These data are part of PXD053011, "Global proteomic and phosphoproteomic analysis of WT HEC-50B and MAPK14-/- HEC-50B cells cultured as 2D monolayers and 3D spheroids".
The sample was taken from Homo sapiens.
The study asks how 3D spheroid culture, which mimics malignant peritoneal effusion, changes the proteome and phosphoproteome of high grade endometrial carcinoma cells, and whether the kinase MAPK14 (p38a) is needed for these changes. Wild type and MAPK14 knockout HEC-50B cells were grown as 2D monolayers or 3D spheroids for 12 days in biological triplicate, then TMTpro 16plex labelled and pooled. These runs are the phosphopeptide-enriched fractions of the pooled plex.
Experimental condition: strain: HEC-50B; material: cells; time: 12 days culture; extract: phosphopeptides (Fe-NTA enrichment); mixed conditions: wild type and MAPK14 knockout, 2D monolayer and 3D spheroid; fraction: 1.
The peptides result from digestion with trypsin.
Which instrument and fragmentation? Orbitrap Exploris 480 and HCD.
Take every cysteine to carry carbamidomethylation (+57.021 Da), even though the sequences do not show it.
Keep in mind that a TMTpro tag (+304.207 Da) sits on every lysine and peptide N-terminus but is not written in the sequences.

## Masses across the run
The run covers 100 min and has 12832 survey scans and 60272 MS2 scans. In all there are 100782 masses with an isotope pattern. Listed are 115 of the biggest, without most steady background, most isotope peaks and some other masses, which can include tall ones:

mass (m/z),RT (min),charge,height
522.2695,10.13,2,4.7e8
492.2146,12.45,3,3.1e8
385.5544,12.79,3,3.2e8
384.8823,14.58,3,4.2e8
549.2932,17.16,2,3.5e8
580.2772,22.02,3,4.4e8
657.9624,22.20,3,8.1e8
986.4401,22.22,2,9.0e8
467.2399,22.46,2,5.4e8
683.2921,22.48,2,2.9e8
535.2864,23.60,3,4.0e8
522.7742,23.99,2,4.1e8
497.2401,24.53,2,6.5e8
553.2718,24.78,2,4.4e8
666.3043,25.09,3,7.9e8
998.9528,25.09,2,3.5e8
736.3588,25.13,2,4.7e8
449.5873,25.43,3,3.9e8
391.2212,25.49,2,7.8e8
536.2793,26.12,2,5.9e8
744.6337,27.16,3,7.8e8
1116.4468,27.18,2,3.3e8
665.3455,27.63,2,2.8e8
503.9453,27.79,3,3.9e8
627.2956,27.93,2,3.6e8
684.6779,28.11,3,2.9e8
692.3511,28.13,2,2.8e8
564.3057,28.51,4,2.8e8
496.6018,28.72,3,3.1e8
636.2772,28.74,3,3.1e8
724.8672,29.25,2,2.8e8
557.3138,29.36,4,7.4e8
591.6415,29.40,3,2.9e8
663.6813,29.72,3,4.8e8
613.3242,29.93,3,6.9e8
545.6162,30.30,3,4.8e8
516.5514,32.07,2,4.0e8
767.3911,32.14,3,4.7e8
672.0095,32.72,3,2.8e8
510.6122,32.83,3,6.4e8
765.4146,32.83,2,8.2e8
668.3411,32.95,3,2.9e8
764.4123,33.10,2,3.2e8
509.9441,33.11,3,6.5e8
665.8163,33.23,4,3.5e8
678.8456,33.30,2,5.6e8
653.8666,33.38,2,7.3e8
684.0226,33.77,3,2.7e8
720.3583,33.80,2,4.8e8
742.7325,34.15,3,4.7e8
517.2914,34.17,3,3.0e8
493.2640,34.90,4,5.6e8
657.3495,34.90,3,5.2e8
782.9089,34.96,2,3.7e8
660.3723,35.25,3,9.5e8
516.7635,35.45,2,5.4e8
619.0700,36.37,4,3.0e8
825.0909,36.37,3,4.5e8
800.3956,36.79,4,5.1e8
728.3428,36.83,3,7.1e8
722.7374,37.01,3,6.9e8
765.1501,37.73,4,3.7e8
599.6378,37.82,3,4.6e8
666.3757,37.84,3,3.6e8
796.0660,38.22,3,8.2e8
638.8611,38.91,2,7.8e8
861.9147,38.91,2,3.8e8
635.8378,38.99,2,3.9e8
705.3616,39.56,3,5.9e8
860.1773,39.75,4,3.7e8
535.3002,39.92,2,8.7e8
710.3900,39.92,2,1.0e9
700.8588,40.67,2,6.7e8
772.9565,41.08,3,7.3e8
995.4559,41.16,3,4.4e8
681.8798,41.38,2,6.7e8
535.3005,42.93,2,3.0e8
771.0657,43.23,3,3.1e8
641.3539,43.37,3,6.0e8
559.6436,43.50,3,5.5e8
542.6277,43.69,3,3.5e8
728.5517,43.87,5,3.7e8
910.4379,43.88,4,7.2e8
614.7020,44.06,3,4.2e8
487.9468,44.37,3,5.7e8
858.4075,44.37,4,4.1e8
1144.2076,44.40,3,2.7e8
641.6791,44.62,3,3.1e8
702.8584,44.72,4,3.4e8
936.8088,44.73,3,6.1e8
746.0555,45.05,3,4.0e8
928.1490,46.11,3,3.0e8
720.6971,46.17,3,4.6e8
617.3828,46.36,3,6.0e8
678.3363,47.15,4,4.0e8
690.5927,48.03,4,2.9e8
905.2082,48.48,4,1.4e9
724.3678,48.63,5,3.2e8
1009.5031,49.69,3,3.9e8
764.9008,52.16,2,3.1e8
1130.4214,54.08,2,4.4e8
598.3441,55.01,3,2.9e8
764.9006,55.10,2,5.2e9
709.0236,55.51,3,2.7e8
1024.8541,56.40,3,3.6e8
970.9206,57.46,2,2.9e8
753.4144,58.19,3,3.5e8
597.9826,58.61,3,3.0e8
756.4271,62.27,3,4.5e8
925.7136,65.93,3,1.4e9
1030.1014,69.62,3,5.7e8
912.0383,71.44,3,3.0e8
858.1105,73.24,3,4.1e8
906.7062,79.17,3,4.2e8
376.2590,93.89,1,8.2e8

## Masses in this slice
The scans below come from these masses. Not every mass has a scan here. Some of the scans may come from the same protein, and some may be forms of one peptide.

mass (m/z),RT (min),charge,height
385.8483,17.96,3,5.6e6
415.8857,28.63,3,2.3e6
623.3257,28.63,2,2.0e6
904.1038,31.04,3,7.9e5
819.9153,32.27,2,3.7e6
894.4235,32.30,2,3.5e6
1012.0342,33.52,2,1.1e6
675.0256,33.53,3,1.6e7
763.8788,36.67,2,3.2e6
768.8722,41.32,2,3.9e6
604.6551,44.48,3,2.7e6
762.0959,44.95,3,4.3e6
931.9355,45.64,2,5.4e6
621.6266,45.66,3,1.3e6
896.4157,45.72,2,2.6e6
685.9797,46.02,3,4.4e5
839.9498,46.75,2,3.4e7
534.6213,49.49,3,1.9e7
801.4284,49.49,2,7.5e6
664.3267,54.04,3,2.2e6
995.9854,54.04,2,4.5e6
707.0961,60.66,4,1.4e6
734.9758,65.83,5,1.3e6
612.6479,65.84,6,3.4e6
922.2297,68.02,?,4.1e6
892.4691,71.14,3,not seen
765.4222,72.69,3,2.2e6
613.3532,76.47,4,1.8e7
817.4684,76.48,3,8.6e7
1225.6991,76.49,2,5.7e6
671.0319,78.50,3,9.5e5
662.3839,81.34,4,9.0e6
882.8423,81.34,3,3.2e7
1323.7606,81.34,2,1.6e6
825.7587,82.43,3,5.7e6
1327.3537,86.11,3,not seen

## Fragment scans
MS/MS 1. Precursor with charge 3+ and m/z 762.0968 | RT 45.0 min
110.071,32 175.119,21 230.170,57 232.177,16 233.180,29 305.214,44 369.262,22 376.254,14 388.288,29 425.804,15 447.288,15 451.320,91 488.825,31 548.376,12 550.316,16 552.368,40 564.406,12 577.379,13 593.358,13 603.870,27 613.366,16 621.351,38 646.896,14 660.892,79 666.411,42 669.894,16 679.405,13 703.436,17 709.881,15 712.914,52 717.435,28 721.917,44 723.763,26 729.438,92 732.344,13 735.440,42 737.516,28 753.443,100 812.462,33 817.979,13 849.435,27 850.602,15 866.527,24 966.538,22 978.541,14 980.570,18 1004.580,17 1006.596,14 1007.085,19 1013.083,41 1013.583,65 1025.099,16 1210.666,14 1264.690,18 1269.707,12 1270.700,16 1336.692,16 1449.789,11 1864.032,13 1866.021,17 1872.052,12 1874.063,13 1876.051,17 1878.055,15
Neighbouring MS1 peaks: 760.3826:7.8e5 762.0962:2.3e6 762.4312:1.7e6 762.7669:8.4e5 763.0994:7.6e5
Annotated peaks:
* 451.320 = y1 +K
* 552.368 = y2 +T
* 666.411 = y3 +N
* 753.443 = y4 +S
* 866.527 = y5 +I
* 980.570 = y6 +N
* 1210.666 = y8 +TE
* 737.516 = b1 +K
* 369.262 = b1^2+
* 850.602 = b2 +I
* 425.804 = b2^2+
* 709.881 = b7^2+
* 735.440 = y4-H2O
* 1336.692 = y10-H3PO4
* 1449.789 = y11-H3PO4
* 488.825 = b4-H3PO4^2+
* 603.870 = b6-H3PO4^2+
* 660.892 = b7-H3PO4^2+
* 717.435 = b8-H3PO4^2+
* 817.979 = b10-H3PO4^2+
* 729.438 = p-H3PO4^3+
* 305.214 = cleaved tag
Call: KIGS(ph)TENISNTK
How sure: 98%
From: E3 ubiquitin-protein ligase RBBP6 (RBBP6, Q7Z6E9)

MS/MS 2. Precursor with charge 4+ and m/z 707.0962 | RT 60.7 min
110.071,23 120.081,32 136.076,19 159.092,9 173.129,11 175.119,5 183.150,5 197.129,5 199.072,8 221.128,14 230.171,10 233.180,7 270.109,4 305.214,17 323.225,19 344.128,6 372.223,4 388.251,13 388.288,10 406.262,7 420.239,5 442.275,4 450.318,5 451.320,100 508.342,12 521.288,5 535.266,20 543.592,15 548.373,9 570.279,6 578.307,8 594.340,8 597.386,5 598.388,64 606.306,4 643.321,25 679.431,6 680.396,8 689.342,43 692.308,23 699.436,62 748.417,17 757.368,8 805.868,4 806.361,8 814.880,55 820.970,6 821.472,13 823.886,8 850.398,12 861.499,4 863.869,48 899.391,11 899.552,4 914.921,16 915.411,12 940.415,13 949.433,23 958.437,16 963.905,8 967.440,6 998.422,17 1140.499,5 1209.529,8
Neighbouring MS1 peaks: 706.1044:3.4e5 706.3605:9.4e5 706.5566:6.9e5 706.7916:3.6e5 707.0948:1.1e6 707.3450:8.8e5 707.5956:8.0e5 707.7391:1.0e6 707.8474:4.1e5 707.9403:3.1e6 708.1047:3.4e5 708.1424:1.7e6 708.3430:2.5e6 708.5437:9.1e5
Annotated peaks:
* 451.320 = y1 +K
* 598.388 = y2 +F
* 699.436 = y3 +T
* 899.552 = y5 +SI
* 420.239 = b1 +D
* 535.266 = b2 +D
* 606.306 = b3 +A
* 570.279 = b7^2+
* 692.308 = b9^2+ +DE
* 806.361 = b11^2+ +PM
* 863.869 = b12^2+ +D
* 899.391 = b13^2+ +A
* 963.905 = b14^2+ +E
* 689.342 = b4-H3PO4
* 521.288 = b7-H3PO4^2+
* 643.321 = b9-H3PO4^2+
* 757.368 = b11-H3PO4^2+
* 814.880 = b12-H3PO4^2+
* 850.398 = b13-H3PO4^2+
* 914.921 = b14-H3PO4^2+
* 958.437 = b15-H3PO4^2+
* 998.422 = b15-H2O^2+
* 578.307 = a3
* 197.129 = int. PV
* 344.128 = int. PMD
* 120.081 = immonium F
* 305.214 = cleaved tag
Call: DDAT(ph)PVRDEPMDAESITFK
How sure: 99%
From: E3 ubiquitin-protein ligase RBBP6 (RBBP6, Q7Z6E9)

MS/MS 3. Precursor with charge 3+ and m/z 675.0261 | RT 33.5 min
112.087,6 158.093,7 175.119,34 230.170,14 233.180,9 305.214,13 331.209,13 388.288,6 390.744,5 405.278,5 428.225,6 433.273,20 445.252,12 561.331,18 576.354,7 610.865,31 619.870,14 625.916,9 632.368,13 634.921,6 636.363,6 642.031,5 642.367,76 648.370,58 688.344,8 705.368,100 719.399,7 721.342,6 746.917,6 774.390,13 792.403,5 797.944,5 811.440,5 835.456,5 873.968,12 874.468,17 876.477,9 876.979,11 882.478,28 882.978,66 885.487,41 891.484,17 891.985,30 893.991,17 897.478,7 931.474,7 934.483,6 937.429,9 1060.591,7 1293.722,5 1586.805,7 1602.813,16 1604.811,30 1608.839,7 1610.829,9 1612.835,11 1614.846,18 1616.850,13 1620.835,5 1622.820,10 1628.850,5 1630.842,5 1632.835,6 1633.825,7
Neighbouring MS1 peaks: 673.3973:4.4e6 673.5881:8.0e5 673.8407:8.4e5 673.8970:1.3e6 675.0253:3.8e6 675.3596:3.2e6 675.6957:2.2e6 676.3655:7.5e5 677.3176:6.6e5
Annotated peaks:
* 175.119 = y1 +R
* 331.209 = y3 +GV
* 445.252 = y4 +N
* 705.368 = y6 +PY
* 433.273 = b1 +Q
* 561.331 = b2 +Q
* 632.368 = b3 +A
* 719.399 = b4 +S
* 576.354 = b5^2+ +K
* 158.093 = y1-NH3
* 428.225 = y4-NH3
* 688.344 = y6-NH3
* 774.390 = y7-H3PO4
* 1293.722 = y9-H3PO4
* 746.917 = y11-H3PO4^2+
* 610.865 = b6-H3PO4^2+
* 797.944 = b9-H3PO4^2+
* 405.278 = a1
* 642.367 = p-H3PO4^3+
* 112.087 = immonium R-NH3
* 305.214 = cleaved tag
Call: QQASKS(ph)PYNGVR
How sure: 99%
From: Cyclin-L1 (CCNL1, Q9UK58)

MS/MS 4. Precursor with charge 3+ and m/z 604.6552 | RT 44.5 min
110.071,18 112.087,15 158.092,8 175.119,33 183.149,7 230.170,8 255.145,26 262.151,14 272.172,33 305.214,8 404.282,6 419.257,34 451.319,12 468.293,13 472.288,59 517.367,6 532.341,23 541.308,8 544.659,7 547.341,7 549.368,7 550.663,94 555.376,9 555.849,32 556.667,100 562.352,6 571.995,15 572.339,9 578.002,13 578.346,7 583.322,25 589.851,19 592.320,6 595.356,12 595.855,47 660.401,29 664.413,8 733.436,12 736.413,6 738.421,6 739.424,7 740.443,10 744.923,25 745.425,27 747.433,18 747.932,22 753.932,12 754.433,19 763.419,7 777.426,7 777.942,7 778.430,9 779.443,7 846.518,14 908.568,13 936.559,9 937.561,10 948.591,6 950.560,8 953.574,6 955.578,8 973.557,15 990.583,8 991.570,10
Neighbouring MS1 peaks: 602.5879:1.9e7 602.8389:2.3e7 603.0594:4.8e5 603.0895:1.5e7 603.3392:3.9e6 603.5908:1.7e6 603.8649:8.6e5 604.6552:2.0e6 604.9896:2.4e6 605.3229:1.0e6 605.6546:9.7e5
Annotated peaks:
* 175.119 = y1 +R
* 262.151 = y2 +S
* 472.288 = y4 +PI
* 419.257 = b1 +N
* 532.341 = b2 +L
* 660.401 = b3 +Q
* 158.092 = y1-NH3
* 541.308 = y5-H3PO4
* 953.574 = b6-CH4SO
* 571.995 = p-H3PO4^3+
* 583.322 = p-CH4SO^3+
* 112.087 = immonium R-NH3
* 305.214 = cleaved tag
Call: NLQPLM(ox)RS(ph)PISR
How sure: 99%
From: E3 ubiquitin-protein ligase RBBP6 (RBBP6, Q7Z6E9)

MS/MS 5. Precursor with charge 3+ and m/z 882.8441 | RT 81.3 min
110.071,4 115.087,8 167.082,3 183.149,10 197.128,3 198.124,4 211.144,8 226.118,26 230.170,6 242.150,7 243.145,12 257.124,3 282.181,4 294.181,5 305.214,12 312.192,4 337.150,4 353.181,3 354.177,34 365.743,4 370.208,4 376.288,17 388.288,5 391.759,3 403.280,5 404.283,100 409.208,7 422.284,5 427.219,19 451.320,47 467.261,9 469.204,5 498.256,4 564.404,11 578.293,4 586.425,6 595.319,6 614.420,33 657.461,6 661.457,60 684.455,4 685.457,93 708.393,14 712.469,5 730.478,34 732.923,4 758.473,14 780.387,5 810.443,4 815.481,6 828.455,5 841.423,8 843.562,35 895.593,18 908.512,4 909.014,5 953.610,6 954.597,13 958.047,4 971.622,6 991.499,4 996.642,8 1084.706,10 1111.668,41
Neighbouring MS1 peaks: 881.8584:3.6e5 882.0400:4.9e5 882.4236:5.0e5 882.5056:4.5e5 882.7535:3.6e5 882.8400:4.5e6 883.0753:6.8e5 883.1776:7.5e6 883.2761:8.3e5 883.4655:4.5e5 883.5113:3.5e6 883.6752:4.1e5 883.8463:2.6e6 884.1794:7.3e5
Annotated peaks:
* 451.320 = y1 +K
* 564.404 = y2 +L
* 661.457 = y3 +P
* 828.455 = y4 +S(ph)
* 404.283 = b1 +V
* 614.420 = b3 +PL
* 685.457 = b4 +A
* 895.593 = b6 +PI
* 996.642 = b7 +T
* 1111.668 = b8 +D
* 730.478 = y4-H3PO4
* 810.443 = y4-H2O
* 365.743 = y4-H3PO4^2+
* 843.562 = y5-H3PO4
* 422.284 = y5-H3PO4^2+
* 971.622 = y6-H3PO4
* 1084.706 = y7-H3PO4
* 376.288 = a1
* 586.425 = a3
* 657.461 = a4
* 183.149 = int. PL-CO
* 198.124 = int. PQ-CO
* 211.144 = int. PL
* 226.118 = int. PQ
* 242.150 = int. QL
* 257.124 = int. QQ
* 282.181 = int. PLA
* 294.181 = int. PIT-H2O
* 312.192 = int. PIT
* 354.177 = int. PQQ
* 370.208 = int. QQL
* 427.219 = int. PITD
* 467.261 = int. PQQL
* 469.204 = int. DPQQ
* 595.319 = int. PQQLQ
* 305.214 = cleaved tag
Call: VPLAPITDPQQLQLS(ph)PLK
How sure: 99%
From: Ribonucleoside-diphosphate reductase subunit M2 (RRM2, P31350)

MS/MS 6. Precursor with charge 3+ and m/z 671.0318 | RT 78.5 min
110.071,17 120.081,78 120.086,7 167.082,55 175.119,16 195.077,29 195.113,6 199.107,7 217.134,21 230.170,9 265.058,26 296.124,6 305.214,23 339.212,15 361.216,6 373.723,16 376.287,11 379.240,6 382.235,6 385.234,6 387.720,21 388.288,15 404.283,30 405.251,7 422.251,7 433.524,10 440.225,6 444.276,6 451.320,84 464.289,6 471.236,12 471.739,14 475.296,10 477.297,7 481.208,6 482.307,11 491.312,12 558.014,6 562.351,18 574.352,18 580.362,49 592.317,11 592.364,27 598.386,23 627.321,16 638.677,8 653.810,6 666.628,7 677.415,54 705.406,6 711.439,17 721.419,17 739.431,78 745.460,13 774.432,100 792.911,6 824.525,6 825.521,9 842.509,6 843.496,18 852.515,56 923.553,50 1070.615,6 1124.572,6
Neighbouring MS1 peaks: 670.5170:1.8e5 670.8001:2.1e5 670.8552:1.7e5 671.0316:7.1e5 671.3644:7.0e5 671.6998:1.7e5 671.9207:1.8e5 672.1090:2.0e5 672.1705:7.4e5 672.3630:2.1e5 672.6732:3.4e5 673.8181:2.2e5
Annotated peaks:
* 451.320 = y1 +K
* 580.362 = y2 +E
* 677.415 = y3 +P
* 339.212 = y3^2+
* 471.236 = y5^2+ +PS(ph)
* 404.283 = b1 +V
* 491.312 = b2 +S
* 592.364 = b3 +T
* 739.431 = b4 +F
* 852.515 = b5 +L
* 923.553 = b6 +A
* 1070.615 = b7 +F
* 562.351 = y2-H2O
* 373.723 = y4-H3PO4^2+
* 843.496 = y5-H3PO4
* 422.251 = y5-H3PO4^2+
* 574.352 = b3-H2O
* 721.419 = b4-H2O
* 376.287 = a1
* 711.439 = a4
* 824.525 = a5
* 265.058 = int. PS(ph)
* 120.081 = immonium F
* 305.214 = cleaved tag
* 471.739 = y5^2+ isotope
Call: VSTFLAFPS(ph)PEK
How sure: 99%
From: Ran GTPase-activating protein 1 (RANGAP1, P46060)

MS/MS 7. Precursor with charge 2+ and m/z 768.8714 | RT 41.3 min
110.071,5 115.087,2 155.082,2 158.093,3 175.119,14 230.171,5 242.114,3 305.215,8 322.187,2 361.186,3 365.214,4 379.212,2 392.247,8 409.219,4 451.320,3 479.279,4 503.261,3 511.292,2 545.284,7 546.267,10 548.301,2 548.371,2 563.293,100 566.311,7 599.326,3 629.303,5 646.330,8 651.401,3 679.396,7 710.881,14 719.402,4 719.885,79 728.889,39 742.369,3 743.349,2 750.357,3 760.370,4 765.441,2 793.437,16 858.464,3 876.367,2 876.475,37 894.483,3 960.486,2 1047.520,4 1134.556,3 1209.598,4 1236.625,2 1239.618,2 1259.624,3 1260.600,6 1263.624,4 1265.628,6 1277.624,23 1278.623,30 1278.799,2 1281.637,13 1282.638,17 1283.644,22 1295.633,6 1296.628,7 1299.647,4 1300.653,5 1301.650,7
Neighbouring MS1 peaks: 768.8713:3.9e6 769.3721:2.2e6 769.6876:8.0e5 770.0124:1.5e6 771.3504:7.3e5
Annotated peaks:
* 175.119 = y1 +R
* 322.187 = y2 +F
* 409.219 = y3 +S
* 563.293 = y5 +PG
* 392.247 = b1 +S
* 479.279 = b2 +S
* 566.311 = b3 +S
* 679.396 = b4 +L
* 793.437 = b5 +N
* 158.093 = y1-NH3
* 545.284 = y5-H2O
* 546.267 = y5-NH3
* 646.330 = y6-H3PO4
* 960.486 = y9-H3PO4
* 1047.520 = y10-H3PO4
* 548.301 = b3-H2O
* 876.475 = b6-H3PO4
* 651.401 = a4
* 765.441 = a5
* 719.885 = p-H3PO4^2+
* 155.082 = int. PG
* 242.114 = int. PGS
* 305.215 = cleaved tag
Call: SSSLNT(ph)PGSFR
How sure: 99%
From: Nuclear distribution protein nudE homolog 1 (NDE1, Q9NXR1)

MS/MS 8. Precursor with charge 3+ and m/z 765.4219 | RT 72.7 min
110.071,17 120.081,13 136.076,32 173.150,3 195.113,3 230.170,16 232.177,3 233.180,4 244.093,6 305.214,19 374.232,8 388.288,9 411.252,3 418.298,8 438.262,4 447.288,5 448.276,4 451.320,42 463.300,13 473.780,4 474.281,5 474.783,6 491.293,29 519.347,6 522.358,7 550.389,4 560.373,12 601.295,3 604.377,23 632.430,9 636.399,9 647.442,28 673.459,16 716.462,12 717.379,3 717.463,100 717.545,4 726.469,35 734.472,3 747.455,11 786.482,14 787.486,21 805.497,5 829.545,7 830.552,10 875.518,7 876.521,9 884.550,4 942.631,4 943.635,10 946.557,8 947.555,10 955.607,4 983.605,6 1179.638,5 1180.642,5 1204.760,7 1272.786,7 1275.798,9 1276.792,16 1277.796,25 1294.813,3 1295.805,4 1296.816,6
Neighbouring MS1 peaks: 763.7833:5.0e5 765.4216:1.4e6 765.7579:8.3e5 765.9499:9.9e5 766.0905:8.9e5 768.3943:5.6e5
Annotated peaks:
* 491.293 = b1 +W
* 604.377 = b2 +L
* 717.463 = b3 +L
* 875.518 = b5 +SA
* 946.557 = b6 +A
* 786.482 = b4-H2O
* 463.300 = a1
* 305.214 = cleaved tag
Call: WLLSAARDGTLRMWSAR
How sure: 60%
Lower-ranked matches: none of these (40%)
From: WD repeat-containing protein 27 (WDR27, A2RRH5), if the peptide is right

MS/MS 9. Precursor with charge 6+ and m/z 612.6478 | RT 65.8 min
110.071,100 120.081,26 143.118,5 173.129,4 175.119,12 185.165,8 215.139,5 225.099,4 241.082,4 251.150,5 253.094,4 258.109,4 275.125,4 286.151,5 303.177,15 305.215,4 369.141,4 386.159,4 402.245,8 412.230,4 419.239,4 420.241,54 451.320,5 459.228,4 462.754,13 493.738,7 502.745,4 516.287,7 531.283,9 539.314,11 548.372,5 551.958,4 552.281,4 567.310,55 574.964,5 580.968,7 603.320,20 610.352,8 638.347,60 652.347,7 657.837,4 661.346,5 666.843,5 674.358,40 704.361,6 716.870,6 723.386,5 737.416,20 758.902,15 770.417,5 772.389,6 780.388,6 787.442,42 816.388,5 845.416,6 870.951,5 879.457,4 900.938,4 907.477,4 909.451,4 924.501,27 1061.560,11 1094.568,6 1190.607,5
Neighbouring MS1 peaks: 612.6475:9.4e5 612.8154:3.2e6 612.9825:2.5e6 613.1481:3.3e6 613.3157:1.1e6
Annotated peaks:
* 175.119 = y1 +R
* 303.177 = y2 +Q
* 402.245 = y3 +V
* 516.287 = y4 +N
* 603.320 = y5 +S
* 674.358 = y6 +A
* 787.442 = y7 +L
* 924.501 = y8 +H
* 462.754 = y8^2+
* 1061.560 = y9 +H
* 531.283 = y9^2+
* 1190.607 = y10 +E
* 652.347 = y11^2+ +I
* 716.870 = y12^2+ +E
* 845.416 = y14^2+ +EQ
* 909.451 = y15^2+ +Q
* 420.241 = b1 +D
* 567.310 = b2 +F
* 638.347 = b3 +A
* 737.416 = b4 +V
* 1094.568 = b7 +LED
* 666.843 = b9^2+ +HT
* 723.386 = b10^2+ +L
* 758.902 = b11^2+ +A
* 551.958 = b12^3+ +H
* 870.951 = b13^2+ +S
* 580.968 = b13^3+
* 661.346 = b15^3+ +LQ
* 704.361 = b16^3+ +E
* 286.151 = y2-NH3
* 770.417 = y7-NH3
* 907.477 = y8-NH3
* 772.389 = y13-NH3^2+
* 900.938 = y15-NH3^2+
* 657.837 = b9-H2O^2+
* 539.314 = a2
* 610.352 = a3
* 215.139 = int. TL
* 225.099 = int. HS
* 251.150 = int. HL
* 253.094 = int. DH
* 258.109 = int. QE
* 275.125 = int. HH
* 110.071 = immonium H
* 120.081 = immonium F
* 305.215 = cleaved tag
Call: DFAVLEDHTLAHSLQEQEIEHHLASNVQR
How sure: 99%
From: Coiled-coil domain-containing protein 50 (CCDC50, Q8IVM0)

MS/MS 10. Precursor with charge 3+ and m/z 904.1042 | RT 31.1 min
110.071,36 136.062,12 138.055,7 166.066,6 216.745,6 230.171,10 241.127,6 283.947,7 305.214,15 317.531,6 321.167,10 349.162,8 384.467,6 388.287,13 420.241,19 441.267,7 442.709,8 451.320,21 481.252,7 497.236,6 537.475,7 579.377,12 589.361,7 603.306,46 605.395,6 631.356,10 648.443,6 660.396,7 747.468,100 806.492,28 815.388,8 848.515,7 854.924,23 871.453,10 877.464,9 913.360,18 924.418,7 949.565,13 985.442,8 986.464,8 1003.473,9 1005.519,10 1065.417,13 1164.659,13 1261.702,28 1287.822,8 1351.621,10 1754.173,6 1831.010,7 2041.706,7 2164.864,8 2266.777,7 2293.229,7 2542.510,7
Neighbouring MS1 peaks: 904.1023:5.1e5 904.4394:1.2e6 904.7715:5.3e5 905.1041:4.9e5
Annotated peaks:
* 451.320 = y1 +K
* 579.377 = y2 +Q
* 747.468 = y4 +PA
* 848.515 = y5 +T
* 949.565 = y6 +T
* 1164.659 = y8 +SQ
* 1261.702 = y9 +P
* 631.356 = y9^2+
* 1005.519 = y16^2+
* 420.241 = b1 +D
* 913.360 = b5
* 603.306 = b3-H3PO4
* 815.388 = b5-H3PO4
* 1003.473 = b7-H3PO4
* 1351.621 = b10-H3PO4
* 349.162 = int. PNH
* 110.071 = immonium H
* 305.214 = cleaved tag
Call: DNS(ph)PDSTPNHPSQTTPAQK
How sure: 99%
From: Ankyrin repeat domain-containing protein 12 (ANKRD12, Q6UB98)

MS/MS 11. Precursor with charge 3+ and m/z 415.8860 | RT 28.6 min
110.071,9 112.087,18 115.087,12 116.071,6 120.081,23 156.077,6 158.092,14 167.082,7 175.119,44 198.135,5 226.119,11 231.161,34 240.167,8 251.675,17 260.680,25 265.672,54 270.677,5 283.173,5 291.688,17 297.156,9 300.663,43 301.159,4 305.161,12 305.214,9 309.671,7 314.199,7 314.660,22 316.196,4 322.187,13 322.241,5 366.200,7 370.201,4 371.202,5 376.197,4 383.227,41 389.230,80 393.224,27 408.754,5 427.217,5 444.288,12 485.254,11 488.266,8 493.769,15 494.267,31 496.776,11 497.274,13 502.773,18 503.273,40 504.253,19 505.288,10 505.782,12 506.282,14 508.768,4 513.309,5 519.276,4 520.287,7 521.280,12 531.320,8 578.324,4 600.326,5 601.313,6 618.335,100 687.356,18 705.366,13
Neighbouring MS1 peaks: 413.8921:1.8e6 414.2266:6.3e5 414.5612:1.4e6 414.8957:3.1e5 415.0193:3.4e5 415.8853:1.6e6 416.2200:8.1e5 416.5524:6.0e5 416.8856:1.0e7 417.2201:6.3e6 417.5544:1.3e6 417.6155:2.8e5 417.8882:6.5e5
Annotated peaks:
* 175.119 = y1 +R
* 322.187 = y2 +F
* 393.224 = y3 +A
* 521.280 = y4 +Q
* 618.335 = y5 +P
* 309.671 = y5^2+
* 231.161 = b1^2+ +R
* 314.660 = b2^2+ +S(ph)
* 427.217 = b4^2+ +PQ
* 158.092 = y1-NH3
* 305.161 = y2-NH3
* 376.197 = y3-NH3
* 503.273 = y4-H2O
* 504.253 = y4-NH3
* 601.313 = y5-NH3
* 301.159 = y5-NH3^2+
* 687.356 = y6-H3PO4
* 265.672 = b2-H3PO4^2+
* 314.199 = b3-H3PO4^2+
* 383.227 = p-H3PO4^3+
* 226.119 = int. PQ
* 297.156 = int. PQA
* 112.087 = immonium R-NH3
* 120.081 = immonium F
* 305.214 = cleaved tag
Call: RS(ph)PQAFR
How sure: 99%
From: E3 ubiquitin-protein ligase RBBP6 (RBBP6, Q7Z6E9)

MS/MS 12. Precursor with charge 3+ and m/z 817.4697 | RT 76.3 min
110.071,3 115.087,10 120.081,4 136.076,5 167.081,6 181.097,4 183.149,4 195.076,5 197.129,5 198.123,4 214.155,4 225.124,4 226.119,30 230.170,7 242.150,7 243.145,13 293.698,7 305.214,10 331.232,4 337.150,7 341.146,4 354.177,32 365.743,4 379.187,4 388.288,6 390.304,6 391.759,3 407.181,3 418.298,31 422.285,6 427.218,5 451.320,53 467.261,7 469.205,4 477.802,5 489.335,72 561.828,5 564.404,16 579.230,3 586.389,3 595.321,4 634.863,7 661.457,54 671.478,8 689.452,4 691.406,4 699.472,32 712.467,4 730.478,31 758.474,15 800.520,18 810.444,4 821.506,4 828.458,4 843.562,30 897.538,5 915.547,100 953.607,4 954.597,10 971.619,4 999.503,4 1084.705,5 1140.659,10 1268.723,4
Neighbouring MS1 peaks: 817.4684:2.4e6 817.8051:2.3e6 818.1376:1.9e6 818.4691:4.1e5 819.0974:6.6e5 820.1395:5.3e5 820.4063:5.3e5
Against scan 5, the neutral mass is about 196.12 Da lighter. The peaks in common include that scan's y1, y2, y3 and y4. Shifted by that mass: that scan's b3 to 418.298 (b1 here), b4 to 489.335 (b2 here), b6 to 699.472 (b4 here), b7 to 800.520 (b5 here), b8 to 915.547 (b6 here).
Annotated peaks:
* 451.320 = y1 +K
* 564.404 = y2 +L
* 661.457 = y3 +P
* 331.232 = y3^2+
* 828.458 = y4 +S(ph)
* 418.298 = b1 +L
* 489.335 = b2 +A
* 586.389 = b3 +P
* 699.472 = b4 +I
* 800.520 = b5 +T
* 915.547 = b6 +D
* 1140.659 = b8 +PQ
* 1268.723 = b9 +Q
* 730.478 = y4-H3PO4
* 810.444 = y4-H2O
* 365.743 = y4-H3PO4^2+
* 843.562 = y5-H3PO4
* 422.285 = y5-H3PO4^2+
* 971.619 = y6-H3PO4
* 1084.705 = y7-H3PO4
* 897.538 = b6-H2O
* 390.304 = a1
* 671.478 = a4
* 198.123 = int. PQ-CO
* 214.155 = int. QL-CO
* 226.119 = int. PQ
* 242.150 = int. QL
* 341.146 = int. DPQ
* 354.177 = int. PQQ
* 427.218 = int. PITD
* 467.261 = int. PQQL
* 469.205 = int. DPQQ
* 595.321 = int. PQQLQ
* 305.214 = cleaved tag
Call: LAPITDPQQLQLS(ph)PLK
How sure: 99%
From: Ribonucleoside-diphosphate reductase subunit M2 (RRM2, P31350)

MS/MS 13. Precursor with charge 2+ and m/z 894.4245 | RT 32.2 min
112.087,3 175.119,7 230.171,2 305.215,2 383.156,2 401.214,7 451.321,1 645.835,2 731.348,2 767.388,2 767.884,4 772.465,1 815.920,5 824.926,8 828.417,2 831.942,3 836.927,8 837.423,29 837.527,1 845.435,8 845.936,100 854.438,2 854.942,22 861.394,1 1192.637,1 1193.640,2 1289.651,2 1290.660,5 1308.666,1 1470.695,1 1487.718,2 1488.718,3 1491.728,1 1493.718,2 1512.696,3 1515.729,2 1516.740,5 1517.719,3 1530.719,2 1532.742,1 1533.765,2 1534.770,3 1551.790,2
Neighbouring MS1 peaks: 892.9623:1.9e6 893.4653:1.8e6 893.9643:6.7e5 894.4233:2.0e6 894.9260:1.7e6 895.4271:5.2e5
Annotated peaks:
* 175.119 = y1 +R
* 401.214 = y3 +PE
* 731.348 = y6-H3PO4
* 1289.651 = b9-H3PO4
* 1515.729 = b11-H3PO4
* 845.435 = p-H3PO4^2+
* 112.087 = immonium R-NH3
* 305.215 = cleaved tag
Call: PSANRENFS(ph)PER
How sure: 80%
Lower-ranked matches: none of these (20%)
From: E3 ubiquitin-protein ligase RBBP6 (RBBP6, Q7Z6E9), if the peptide is right

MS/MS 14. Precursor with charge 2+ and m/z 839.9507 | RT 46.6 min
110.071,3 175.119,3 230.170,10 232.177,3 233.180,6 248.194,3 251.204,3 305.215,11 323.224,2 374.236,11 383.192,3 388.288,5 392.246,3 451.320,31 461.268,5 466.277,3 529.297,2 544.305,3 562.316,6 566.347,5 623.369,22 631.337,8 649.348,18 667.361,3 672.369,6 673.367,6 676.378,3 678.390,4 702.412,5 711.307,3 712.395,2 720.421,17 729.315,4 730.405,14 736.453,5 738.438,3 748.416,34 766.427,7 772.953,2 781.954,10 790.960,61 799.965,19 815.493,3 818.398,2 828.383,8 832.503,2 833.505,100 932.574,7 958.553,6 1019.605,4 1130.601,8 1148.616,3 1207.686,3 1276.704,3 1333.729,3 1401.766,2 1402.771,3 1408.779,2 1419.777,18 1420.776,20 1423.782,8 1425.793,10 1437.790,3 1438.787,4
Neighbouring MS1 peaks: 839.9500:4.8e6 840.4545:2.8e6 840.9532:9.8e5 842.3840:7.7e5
Annotated peaks:
* 451.320 = y1 +K
* 566.347 = y2 +D
* 623.369 = y3 +G
* 736.453 = y4 +L
* 833.505 = y5 +P
* 932.574 = y6 +V
* 1019.605 = y7 +S
* 1207.686 = y9 +ST
* 815.493 = y5-H2O
* 461.268 = b2-H3PO4
* 562.316 = b3-H3PO4
* 649.348 = b4-H3PO4
* 729.315 = b4-H2O
* 748.416 = b5-H3PO4
* 828.383 = b5-H2O
* 958.553 = b7-H3PO4
* 1130.601 = b9-H3PO4
* 790.960 = p-H3PO4^2+
* 383.192 = int. PLGD
* 305.215 = cleaved tag
Call: S(ph)STSVPLGDK
How sure: 60%
Lower-ranked matches: SS(ph)TSVPLGDK (30%); SST(ph)SVPLGDK (5%)
Same sequence; the site is what is uncertain.
From: Nuclear distribution protein nudE homolog 1 (NDE1, Q9NXR1)

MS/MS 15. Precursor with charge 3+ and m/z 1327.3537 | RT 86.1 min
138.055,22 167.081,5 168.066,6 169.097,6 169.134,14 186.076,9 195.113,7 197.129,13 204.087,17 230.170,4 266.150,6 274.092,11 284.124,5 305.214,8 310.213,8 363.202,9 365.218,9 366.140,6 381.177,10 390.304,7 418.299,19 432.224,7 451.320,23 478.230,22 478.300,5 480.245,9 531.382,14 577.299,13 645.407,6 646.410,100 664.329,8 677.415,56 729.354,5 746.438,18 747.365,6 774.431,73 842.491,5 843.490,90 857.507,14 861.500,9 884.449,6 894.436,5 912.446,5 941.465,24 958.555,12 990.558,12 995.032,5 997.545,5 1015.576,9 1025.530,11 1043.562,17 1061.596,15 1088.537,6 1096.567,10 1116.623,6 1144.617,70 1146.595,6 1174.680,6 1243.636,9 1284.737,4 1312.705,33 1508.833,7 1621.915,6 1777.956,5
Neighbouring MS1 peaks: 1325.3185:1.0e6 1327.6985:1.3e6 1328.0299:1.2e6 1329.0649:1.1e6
Annotated peaks:
* 451.320 = y1 +K
* 677.415 = y3 +PE
* 941.465 = y5 +PS(ph)
* 1088.537 = y6 +F
* 418.299 = b1 +I
* 531.382 = b2 +L
* 646.410 = b3 +D
* 857.507 = b5 +PN
* 958.555 = b6 +T
* 1015.576 = b7 +G
* 1144.617 = b8 +E
* 1312.705 = b10 +PA
* 1508.833 = b12 +PV
* 1621.915 = b13 +L
* 746.438 = y4-H3PO4
* 843.490 = y5-H3PO4
* 990.558 = y6-H3PO4
* 1061.596 = y7-H3PO4
* 1174.680 = y8-H3PO4
* 995.032 = y16-H3PO4^2+
* 1043.562 = y17-H3PO4^2+
* 1777.956 = b15-H2O
* 390.304 = a1
* 1116.623 = a8
* 169.097 = int. PA
* 169.134 = int. PV-CO
* 195.113 = int. PP
* 197.129 = int. PV
* 266.150 = int. PAP
* 284.124 = int. GEP
* 310.213 = int. PVL
* 363.202 = int. PPPA
* 365.218 = int. PAPV
* 381.177 = int. PPAD
* 478.230 = int. PPPAD
* 478.300 = int. PAPVL
* 480.245 = int. PPADV
* 577.299 = int. PPPADV
* 305.214 = cleaved tag
Call: ILDPNTGEPAPVLSSPPPADVSTFLAFPS(ph)PEK as its M+1 isotope
How sure: 99%
From: Ran GTPase-activating protein 1 (RANGAP1, P46060)

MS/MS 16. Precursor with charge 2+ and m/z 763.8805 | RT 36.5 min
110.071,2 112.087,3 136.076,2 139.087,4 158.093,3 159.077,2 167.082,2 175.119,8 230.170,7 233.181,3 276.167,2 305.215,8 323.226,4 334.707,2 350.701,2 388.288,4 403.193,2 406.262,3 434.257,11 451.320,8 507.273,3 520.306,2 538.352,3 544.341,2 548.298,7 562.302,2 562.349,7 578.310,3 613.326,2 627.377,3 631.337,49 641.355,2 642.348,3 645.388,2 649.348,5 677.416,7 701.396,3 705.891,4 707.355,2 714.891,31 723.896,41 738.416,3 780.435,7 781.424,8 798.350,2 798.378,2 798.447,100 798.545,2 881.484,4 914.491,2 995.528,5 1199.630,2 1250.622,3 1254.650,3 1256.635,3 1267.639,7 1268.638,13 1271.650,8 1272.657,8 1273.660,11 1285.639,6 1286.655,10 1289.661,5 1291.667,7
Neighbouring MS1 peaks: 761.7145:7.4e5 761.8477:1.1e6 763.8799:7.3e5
Annotated peaks:
* 175.119 = y1 +R
* 276.167 = y2 +T
* 701.396 = y7
* 798.447 = y8 +P
* 434.257 = b1 +E
* 548.298 = b2 +N
* 158.093 = y1-NH3
* 403.193 = y4-NH3
* 780.435 = y8-H2O
* 781.424 = y8-NH3
* 881.484 = y9-H3PO4
* 995.528 = y10-H3PO4
* 631.337 = b3-H3PO4
* 406.262 = a1
* 520.306 = a2
* 714.891 = p-H3PO4^2+
* 159.077 = int. GT
* 112.087 = immonium R-NH3
* 305.215 = cleaved tag
Call: ENT(ph)PPALSGTR
How sure: 99%
From: Ribonucleoside-diphosphate reductase subunit M2 (RRM2, P31350)

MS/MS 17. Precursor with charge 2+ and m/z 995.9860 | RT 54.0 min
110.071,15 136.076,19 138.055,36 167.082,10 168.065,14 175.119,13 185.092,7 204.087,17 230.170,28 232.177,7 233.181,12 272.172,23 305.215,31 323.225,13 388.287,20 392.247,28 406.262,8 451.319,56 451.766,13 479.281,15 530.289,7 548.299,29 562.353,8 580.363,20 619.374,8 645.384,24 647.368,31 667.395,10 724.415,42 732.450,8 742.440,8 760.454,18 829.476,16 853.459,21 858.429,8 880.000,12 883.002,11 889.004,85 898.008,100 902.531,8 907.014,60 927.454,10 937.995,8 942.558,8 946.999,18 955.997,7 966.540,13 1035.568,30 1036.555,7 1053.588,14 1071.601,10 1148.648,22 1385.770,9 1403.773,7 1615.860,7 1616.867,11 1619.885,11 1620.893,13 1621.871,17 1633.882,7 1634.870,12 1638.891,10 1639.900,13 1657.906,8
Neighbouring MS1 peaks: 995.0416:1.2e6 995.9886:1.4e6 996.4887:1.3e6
Annotated peaks:
* 451.319 = y1 +K
* 580.363 = y2 +E
* 667.395 = y3 +S
* 724.415 = y4 +G
* 853.459 = y5 +E
* 966.540 = y6 +L
* 392.247 = b1 +S
* 479.281 = b2 +S
* 858.429 = b5 +S(ph)VL
* 562.353 = y2-H2O
* 1035.568 = y7-H3PO4
* 1148.648 = y8-H3PO4
* 548.299 = b3-H3PO4
* 647.368 = b4-H3PO4
* 760.454 = b5-H3PO4
* 927.454 = b6-H3PO4
* 946.999 = p-H3PO4^2+
* 305.215 = cleaved tag
Call: SSS(ph)VLS(ph)LEGSEK
How sure: 95%
From: Pleckstrin homology domain-containing family G member 3 (PLEKHG3, A1L390)

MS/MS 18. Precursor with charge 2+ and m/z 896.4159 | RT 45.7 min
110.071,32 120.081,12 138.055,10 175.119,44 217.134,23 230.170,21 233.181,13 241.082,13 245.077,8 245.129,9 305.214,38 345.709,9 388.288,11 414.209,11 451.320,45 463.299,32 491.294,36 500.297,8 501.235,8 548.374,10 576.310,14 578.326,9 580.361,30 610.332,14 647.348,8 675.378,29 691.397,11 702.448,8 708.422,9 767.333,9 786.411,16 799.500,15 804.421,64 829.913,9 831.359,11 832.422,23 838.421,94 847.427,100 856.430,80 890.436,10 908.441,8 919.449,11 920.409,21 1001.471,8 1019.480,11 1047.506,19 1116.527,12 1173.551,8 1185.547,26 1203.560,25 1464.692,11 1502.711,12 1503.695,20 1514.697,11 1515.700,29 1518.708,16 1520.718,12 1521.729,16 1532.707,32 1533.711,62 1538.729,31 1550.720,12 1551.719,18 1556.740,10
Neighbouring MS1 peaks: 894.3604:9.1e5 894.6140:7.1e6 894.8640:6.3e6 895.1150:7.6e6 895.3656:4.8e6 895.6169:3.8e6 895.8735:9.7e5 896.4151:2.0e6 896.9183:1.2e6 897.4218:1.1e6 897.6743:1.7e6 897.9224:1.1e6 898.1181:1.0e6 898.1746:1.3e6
Annotated peaks:
* 175.119 = y1 +R
* 576.310 = y5
* 675.378 = y6 +V
* 804.421 = y7 +E
* 919.449 = y8 +D
* 1047.506 = y9 +Q
* 491.294 = b1 +W
* 578.326 = b2 +S
* 786.411 = y7-H2O
* 1116.527 = y10-H3PO4
* 1203.560 = y11-H3PO4
* 647.348 = b3-H3PO4
* 890.436 = b5-H3PO4
* 1019.480 = b6-H3PO4
* 463.299 = a1
* 847.427 = p-H3PO4^2+
* 305.214 = cleaved tag
Call: WSS(ph)QDEVSTNVR
How sure: 99%
From: Pleckstrin homology domain-containing family G member 3 (PLEKHG3, A1L390)

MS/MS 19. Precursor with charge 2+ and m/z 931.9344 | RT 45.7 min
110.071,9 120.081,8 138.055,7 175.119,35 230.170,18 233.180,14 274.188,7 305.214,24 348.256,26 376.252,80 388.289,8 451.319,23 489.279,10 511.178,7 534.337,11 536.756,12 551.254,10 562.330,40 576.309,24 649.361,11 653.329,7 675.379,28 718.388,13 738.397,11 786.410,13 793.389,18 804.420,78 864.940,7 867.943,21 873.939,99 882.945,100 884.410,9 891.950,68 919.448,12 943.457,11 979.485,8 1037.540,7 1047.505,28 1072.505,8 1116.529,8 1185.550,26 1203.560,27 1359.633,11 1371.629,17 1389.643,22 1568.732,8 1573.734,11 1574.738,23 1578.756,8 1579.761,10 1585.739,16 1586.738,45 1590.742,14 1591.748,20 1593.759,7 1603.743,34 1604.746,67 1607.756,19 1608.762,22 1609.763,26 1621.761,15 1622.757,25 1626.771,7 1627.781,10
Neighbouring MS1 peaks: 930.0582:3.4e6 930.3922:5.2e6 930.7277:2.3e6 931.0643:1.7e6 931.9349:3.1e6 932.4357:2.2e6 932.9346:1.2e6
Against scan 18, the neutral mass is about 71.04 Da heavier. The peaks in common include that scan's y1, y5, y6, y7, y8 and y9. Moved by the same mass: scan 18's b1 to 562.330 (b2 here), b2 to 649.361 (b3 here).
Annotated peaks:
* 175.119 = y1 +R
* 274.188 = y2 +V
* 489.279 = y4 +TN
* 576.309 = y5 +S
* 675.379 = y6 +V
* 804.420 = y7 +E
* 919.448 = y8 +D
* 1047.505 = y9 +Q
* 376.252 = b1 +A
* 562.330 = b2 +W
* 649.361 = b3 +S
* 786.410 = y7-H2O
* 1116.529 = y10-H3PO4
* 1203.560 = y11-H3PO4
* 1389.643 = y12-H3PO4
* 718.388 = b4-H3PO4
* 348.256 = a1
* 534.337 = a2
* 882.945 = p-H3PO4^2+
* 305.214 = cleaved tag
Call: AWSS(ph)QDEVSTNVR
How sure: 99%
From: Pleckstrin homology domain-containing family G member 3 (PLEKHG3, A1L390)

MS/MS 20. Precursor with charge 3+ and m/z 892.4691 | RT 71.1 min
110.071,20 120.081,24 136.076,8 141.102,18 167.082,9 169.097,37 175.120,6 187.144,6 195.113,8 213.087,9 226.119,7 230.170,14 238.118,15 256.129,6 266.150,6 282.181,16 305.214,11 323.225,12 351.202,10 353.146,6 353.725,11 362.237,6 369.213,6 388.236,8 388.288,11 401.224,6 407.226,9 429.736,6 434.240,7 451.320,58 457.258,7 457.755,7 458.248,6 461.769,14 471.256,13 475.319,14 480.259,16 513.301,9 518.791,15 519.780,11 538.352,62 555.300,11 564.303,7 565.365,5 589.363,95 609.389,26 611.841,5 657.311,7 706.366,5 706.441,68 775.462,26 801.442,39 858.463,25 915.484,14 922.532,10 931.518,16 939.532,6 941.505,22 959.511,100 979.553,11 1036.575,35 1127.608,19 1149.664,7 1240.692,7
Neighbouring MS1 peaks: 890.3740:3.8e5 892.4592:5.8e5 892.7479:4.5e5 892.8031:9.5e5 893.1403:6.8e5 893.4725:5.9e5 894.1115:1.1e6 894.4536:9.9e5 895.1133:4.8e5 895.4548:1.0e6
Annotated peaks:
* 451.320 = y1 +K
* 538.352 = y2 +S
* 609.389 = y3 +A
* 706.441 = y4 +P
* 353.725 = y4^2+
* 362.237 = b1 +G
* 475.319 = b2 +L
* 589.363 = b3 +N
* 801.442 = b5 +PD
* 858.463 = b6 +G
* 959.511 = b7 +T
* 1127.608 = b9 +PA
* 1240.692 = b10 +L
* 775.462 = y5-H3PO4
* 388.236 = y5-H3PO4^2+
* 922.532 = y6-H3PO4
* 461.769 = y6-H3PO4^2+
* 979.553 = y7-H3PO4
* 1036.575 = y8-H3PO4
* 518.791 = y8-H3PO4^2+
* 1149.664 = y9-H3PO4
* 941.505 = b7-H2O
* 931.518 = a7
* 141.102 = int. PA-CO
* 169.097 = int. PA
* 213.087 = int. PD
* 238.118 = int. GTP-H2O
* 256.129 = int. GTP
* 282.181 = int. PAL
* 369.213 = int. PALS
* 120.081 = immonium F
* 305.214 = cleaved tag
Call: GLNPDGTPALSTLGGFS(ph)PASK
How sure: 99%
From: Cyclin-L1 (CCNL1, Q9UK58)

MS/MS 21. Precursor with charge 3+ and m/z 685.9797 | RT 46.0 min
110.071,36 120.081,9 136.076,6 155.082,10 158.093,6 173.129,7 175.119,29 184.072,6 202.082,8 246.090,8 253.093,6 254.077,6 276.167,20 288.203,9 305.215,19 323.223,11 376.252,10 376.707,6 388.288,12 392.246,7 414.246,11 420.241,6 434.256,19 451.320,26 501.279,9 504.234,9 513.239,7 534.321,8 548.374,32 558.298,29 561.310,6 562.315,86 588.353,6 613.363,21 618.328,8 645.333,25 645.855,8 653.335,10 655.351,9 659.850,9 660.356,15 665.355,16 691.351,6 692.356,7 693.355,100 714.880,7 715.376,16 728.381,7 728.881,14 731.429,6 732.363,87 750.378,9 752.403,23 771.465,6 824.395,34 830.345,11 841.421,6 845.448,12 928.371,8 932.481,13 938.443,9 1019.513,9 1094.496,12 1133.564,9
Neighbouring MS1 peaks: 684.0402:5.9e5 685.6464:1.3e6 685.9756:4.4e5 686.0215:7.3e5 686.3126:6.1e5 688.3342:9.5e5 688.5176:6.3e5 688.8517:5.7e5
Annotated peaks:
* 175.119 = y1 +R
* 288.203 = y2 +L
* 830.345 = y8
* 434.256 = b1 +E
* 562.315 = b2 +Q
* 693.355 = b3 +M
* 824.395 = b4 +M
* 938.443 = b5 +N
* 158.093 = y1-NH3
* 414.246 = y4-H3PO4
* 501.279 = y5-H3PO4
* 558.298 = y6-H3PO4
* 645.333 = y7-H3PO4
* 732.363 = y8-H3PO4
* 845.448 = y9-H3PO4
* 932.481 = y10-H3PO4
* 1019.513 = y11-H3PO4
* 1133.564 = y12-H3PO4
* 1094.496 = b7-H2O
* 534.321 = a2
* 665.355 = a3
* 184.072 = int. NS-H2O
* 202.082 = int. NS
* 246.090 = int. MN
* 305.215 = cleaved tag
Call: EQMMNSSISSGSGS(ph)LR as its M+1 isotope
How sure: 85%
Lower-ranked matches: EQMMNSSISSGS(ph)GSLR as its M+1 isotope (15%)
Same sequence; the site is what is uncertain.
From: Disks large homolog 1 (DLG1, Q12959)

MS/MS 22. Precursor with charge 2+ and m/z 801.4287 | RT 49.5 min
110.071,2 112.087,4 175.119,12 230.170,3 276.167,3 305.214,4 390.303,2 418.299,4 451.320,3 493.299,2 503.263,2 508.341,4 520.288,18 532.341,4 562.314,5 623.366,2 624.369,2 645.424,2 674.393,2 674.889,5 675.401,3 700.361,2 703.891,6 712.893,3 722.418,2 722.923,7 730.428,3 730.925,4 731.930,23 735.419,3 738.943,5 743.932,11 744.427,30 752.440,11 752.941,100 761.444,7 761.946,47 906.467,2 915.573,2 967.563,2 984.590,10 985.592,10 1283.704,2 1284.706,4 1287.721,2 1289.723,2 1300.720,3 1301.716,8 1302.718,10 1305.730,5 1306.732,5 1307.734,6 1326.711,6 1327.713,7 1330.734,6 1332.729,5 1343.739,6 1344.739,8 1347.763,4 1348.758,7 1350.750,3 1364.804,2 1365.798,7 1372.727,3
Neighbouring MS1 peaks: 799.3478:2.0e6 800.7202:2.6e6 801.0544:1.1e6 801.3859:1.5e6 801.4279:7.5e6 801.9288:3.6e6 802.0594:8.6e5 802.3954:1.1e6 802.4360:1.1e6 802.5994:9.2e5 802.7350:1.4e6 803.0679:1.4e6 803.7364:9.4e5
Annotated peaks:
* 175.119 = y1 +R
* 276.167 = y2 +T
* 520.288 = y4 +PF
* 418.299 = b1 +L
* 532.341 = b2 +N
* 645.424 = b3 +I
* 915.573 = b5 +RN
* 503.263 = y4-NH3
* 984.590 = b6-H3PO4
* 390.303 = a1
* 752.440 = p-H3PO4^2+
* 112.087 = immonium R-NH3
* 305.214 = cleaved tag
* 985.592 = b6-H3PO4 isotope
Call: LNIRNS(ph)PFTR
How sure: 90%
From: E3 ubiquitin-protein ligase RBBP6 (RBBP6, Q7Z6E9)

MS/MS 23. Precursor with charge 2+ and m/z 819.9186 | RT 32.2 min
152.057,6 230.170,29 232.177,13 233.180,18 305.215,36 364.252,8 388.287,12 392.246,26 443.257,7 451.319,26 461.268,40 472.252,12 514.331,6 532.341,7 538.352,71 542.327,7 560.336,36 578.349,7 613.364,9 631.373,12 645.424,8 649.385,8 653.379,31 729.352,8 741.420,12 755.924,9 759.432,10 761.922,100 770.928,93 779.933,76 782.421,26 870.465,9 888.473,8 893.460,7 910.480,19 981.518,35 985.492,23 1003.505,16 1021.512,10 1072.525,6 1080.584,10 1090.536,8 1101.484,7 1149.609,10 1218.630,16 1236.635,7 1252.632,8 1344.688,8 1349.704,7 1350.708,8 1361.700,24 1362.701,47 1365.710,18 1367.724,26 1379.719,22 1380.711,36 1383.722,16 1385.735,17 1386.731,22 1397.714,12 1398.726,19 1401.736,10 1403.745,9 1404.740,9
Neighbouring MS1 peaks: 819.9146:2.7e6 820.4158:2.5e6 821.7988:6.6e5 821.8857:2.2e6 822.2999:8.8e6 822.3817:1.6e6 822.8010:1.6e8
Annotated peaks:
* 451.319 = y1 +K
* 538.352 = y2 +S
* 653.379 = y3 +D
* 782.421 = y4 +E
* 910.480 = y5 +Q
* 981.518 = y6 +A
* 1080.584 = y7 +V
* 392.246 = b1 +S
* 729.352 = b4 +S(ph)VA
* 1101.484 = b7 +QED
* 893.460 = y5-NH3
* 1149.609 = y8-H3PO4
* 461.268 = b2-H3PO4
* 560.336 = b3-H3PO4
* 631.373 = b4-H3PO4
* 759.432 = b5-H3PO4
* 888.473 = b6-H3PO4
* 1003.505 = b7-H3PO4
* 1090.536 = b8-H3PO4
* 364.252 = a1
* 770.928 = p-H3PO4^2+
* 305.215 = cleaved tag
Call: SS(ph)VAQEDSK
How sure: 99%
From: Pleckstrin homology domain-containing family G member 3 (PLEKHG3, A1L390)

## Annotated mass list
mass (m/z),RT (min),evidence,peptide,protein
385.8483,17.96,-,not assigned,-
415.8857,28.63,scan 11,RS(ph)PQAFR,RBBP6
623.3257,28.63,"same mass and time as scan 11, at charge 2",RS(ph)PQAFR,RBBP6
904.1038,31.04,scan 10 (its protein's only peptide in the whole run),DNS(ph)PDSTPNHPSQTTPAQK,ANKRD12 (rests on one peptide)
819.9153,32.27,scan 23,SS(ph)VAQEDSK,PLEKHG3
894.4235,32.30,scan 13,PSANRENFS(ph)PER (uncertain),"RBBP6, if the peptide is right"
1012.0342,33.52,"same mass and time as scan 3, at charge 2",QQASKS(ph)PYNGVR,CCNL1
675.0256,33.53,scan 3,QQASKS(ph)PYNGVR,CCNL1
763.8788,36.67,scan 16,ENT(ph)PPALSGTR,RRM2
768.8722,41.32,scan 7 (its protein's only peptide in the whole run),SSSLNT(ph)PGSFR,NDE1 (rests on one peptide)
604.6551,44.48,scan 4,NLQPLM(ox)RS(ph)PISR,RBBP6
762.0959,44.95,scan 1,KIGS(ph)TENISNTK,RBBP6
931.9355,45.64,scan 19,AWSS(ph)QDEVSTNVR,PLEKHG3
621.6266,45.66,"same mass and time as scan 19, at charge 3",AWSS(ph)QDEVSTNVR,PLEKHG3
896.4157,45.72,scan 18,WSS(ph)QDEVSTNVR,PLEKHG3
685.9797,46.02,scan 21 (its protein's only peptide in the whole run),EQMMNSSISSGSGS(ph)LR as its M+1 isotope (site uncertain),DLG1 (rests on one peptide)
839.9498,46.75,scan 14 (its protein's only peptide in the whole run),S(ph)STSVPLGDK (site uncertain),NDE1 (rests on one peptide)
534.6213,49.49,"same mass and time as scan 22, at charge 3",LNIRNS(ph)PFTR,RBBP6
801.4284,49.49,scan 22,LNIRNS(ph)PFTR,RBBP6
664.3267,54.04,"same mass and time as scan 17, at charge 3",SSS(ph)VLS(ph)LEGSEK,PLEKHG3
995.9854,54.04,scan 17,SSS(ph)VLS(ph)LEGSEK,PLEKHG3
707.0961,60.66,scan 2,DDAT(ph)PVRDEPMDAESITFK,RBBP6
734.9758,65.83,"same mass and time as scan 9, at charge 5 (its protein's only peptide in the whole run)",DFAVLEDHTLAHSLQEQEIEHHLASNVQR,CCDC50 (rests on one peptide)
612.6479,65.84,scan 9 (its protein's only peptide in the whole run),DFAVLEDHTLAHSLQEQEIEHHLASNVQR,CCDC50 (rests on one peptide)
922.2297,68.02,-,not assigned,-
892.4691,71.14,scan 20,GLNPDGTPALSTLGGFS(ph)PASK,CCNL1
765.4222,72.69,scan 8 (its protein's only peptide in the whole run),WLLSAARDGTLRMWSAR (uncertain),"WDR27, if the peptide is right (rests on one peptide)"
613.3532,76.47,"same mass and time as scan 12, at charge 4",LAPITDPQQLQLS(ph)PLK,RRM2
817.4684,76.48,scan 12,LAPITDPQQLQLS(ph)PLK,RRM2
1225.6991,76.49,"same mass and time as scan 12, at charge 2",LAPITDPQQLQLS(ph)PLK,RRM2
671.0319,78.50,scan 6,VSTFLAFPS(ph)PEK,RANGAP1
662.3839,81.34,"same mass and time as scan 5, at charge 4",VPLAPITDPQQLQLS(ph)PLK,RRM2
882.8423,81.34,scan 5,VPLAPITDPQQLQLS(ph)PLK,RRM2
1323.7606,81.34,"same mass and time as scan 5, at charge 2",VPLAPITDPQQLQLS(ph)PLK,RRM2
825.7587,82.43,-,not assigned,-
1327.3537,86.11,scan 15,ILDPNTGEPAPVLSSPPPADVSTFLAFPS(ph)PEK as its M+1 isotope,RANGAP1

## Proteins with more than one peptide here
- Scans 1, 2, 4, 11 and 22: 5 peptides of E3 ubiquitin-protein ligase RBBP6 (RBBP6, Q7Z6E9). These scans cover residues 353-364, 771-777, 868-877, 981-999 and 1218-1229 of its 1792 residues. Scan 13 may belong here too.
- Scans 3 and 20: 2 peptides of Cyclin-L1 (CCNL1, Q9UK58). These scans cover residues 319-339 and 369-380 of its 526 residues.
- Scans 5, 12 and 16: 3 peptides of Ribonucleoside-diphosphate reductase subunit M2 (RRM2, P31350). These scans cover residues 6-23 and 31-41 of its 389 residues.
- Scans 6 and 15: 2 peptides of Ran GTPase-activating protein 1 (RANGAP1, P46060). These scans cover residues 414-445 of its 587 residues.
- Scans 7 and 14: 2 peptides of Nuclear distribution protein nudE homolog 1 (NDE1, Q9NXR1). These scans cover residues 223-233 and 306-315 of its 335 residues.
- Scans 17, 18, 19 and 23: 4 peptides of Pleckstrin homology domain-containing family G member 3 (PLEKHG3, A1L390). These scans cover residues 430-442, 617-625 and 638-649 of its 1219 residues.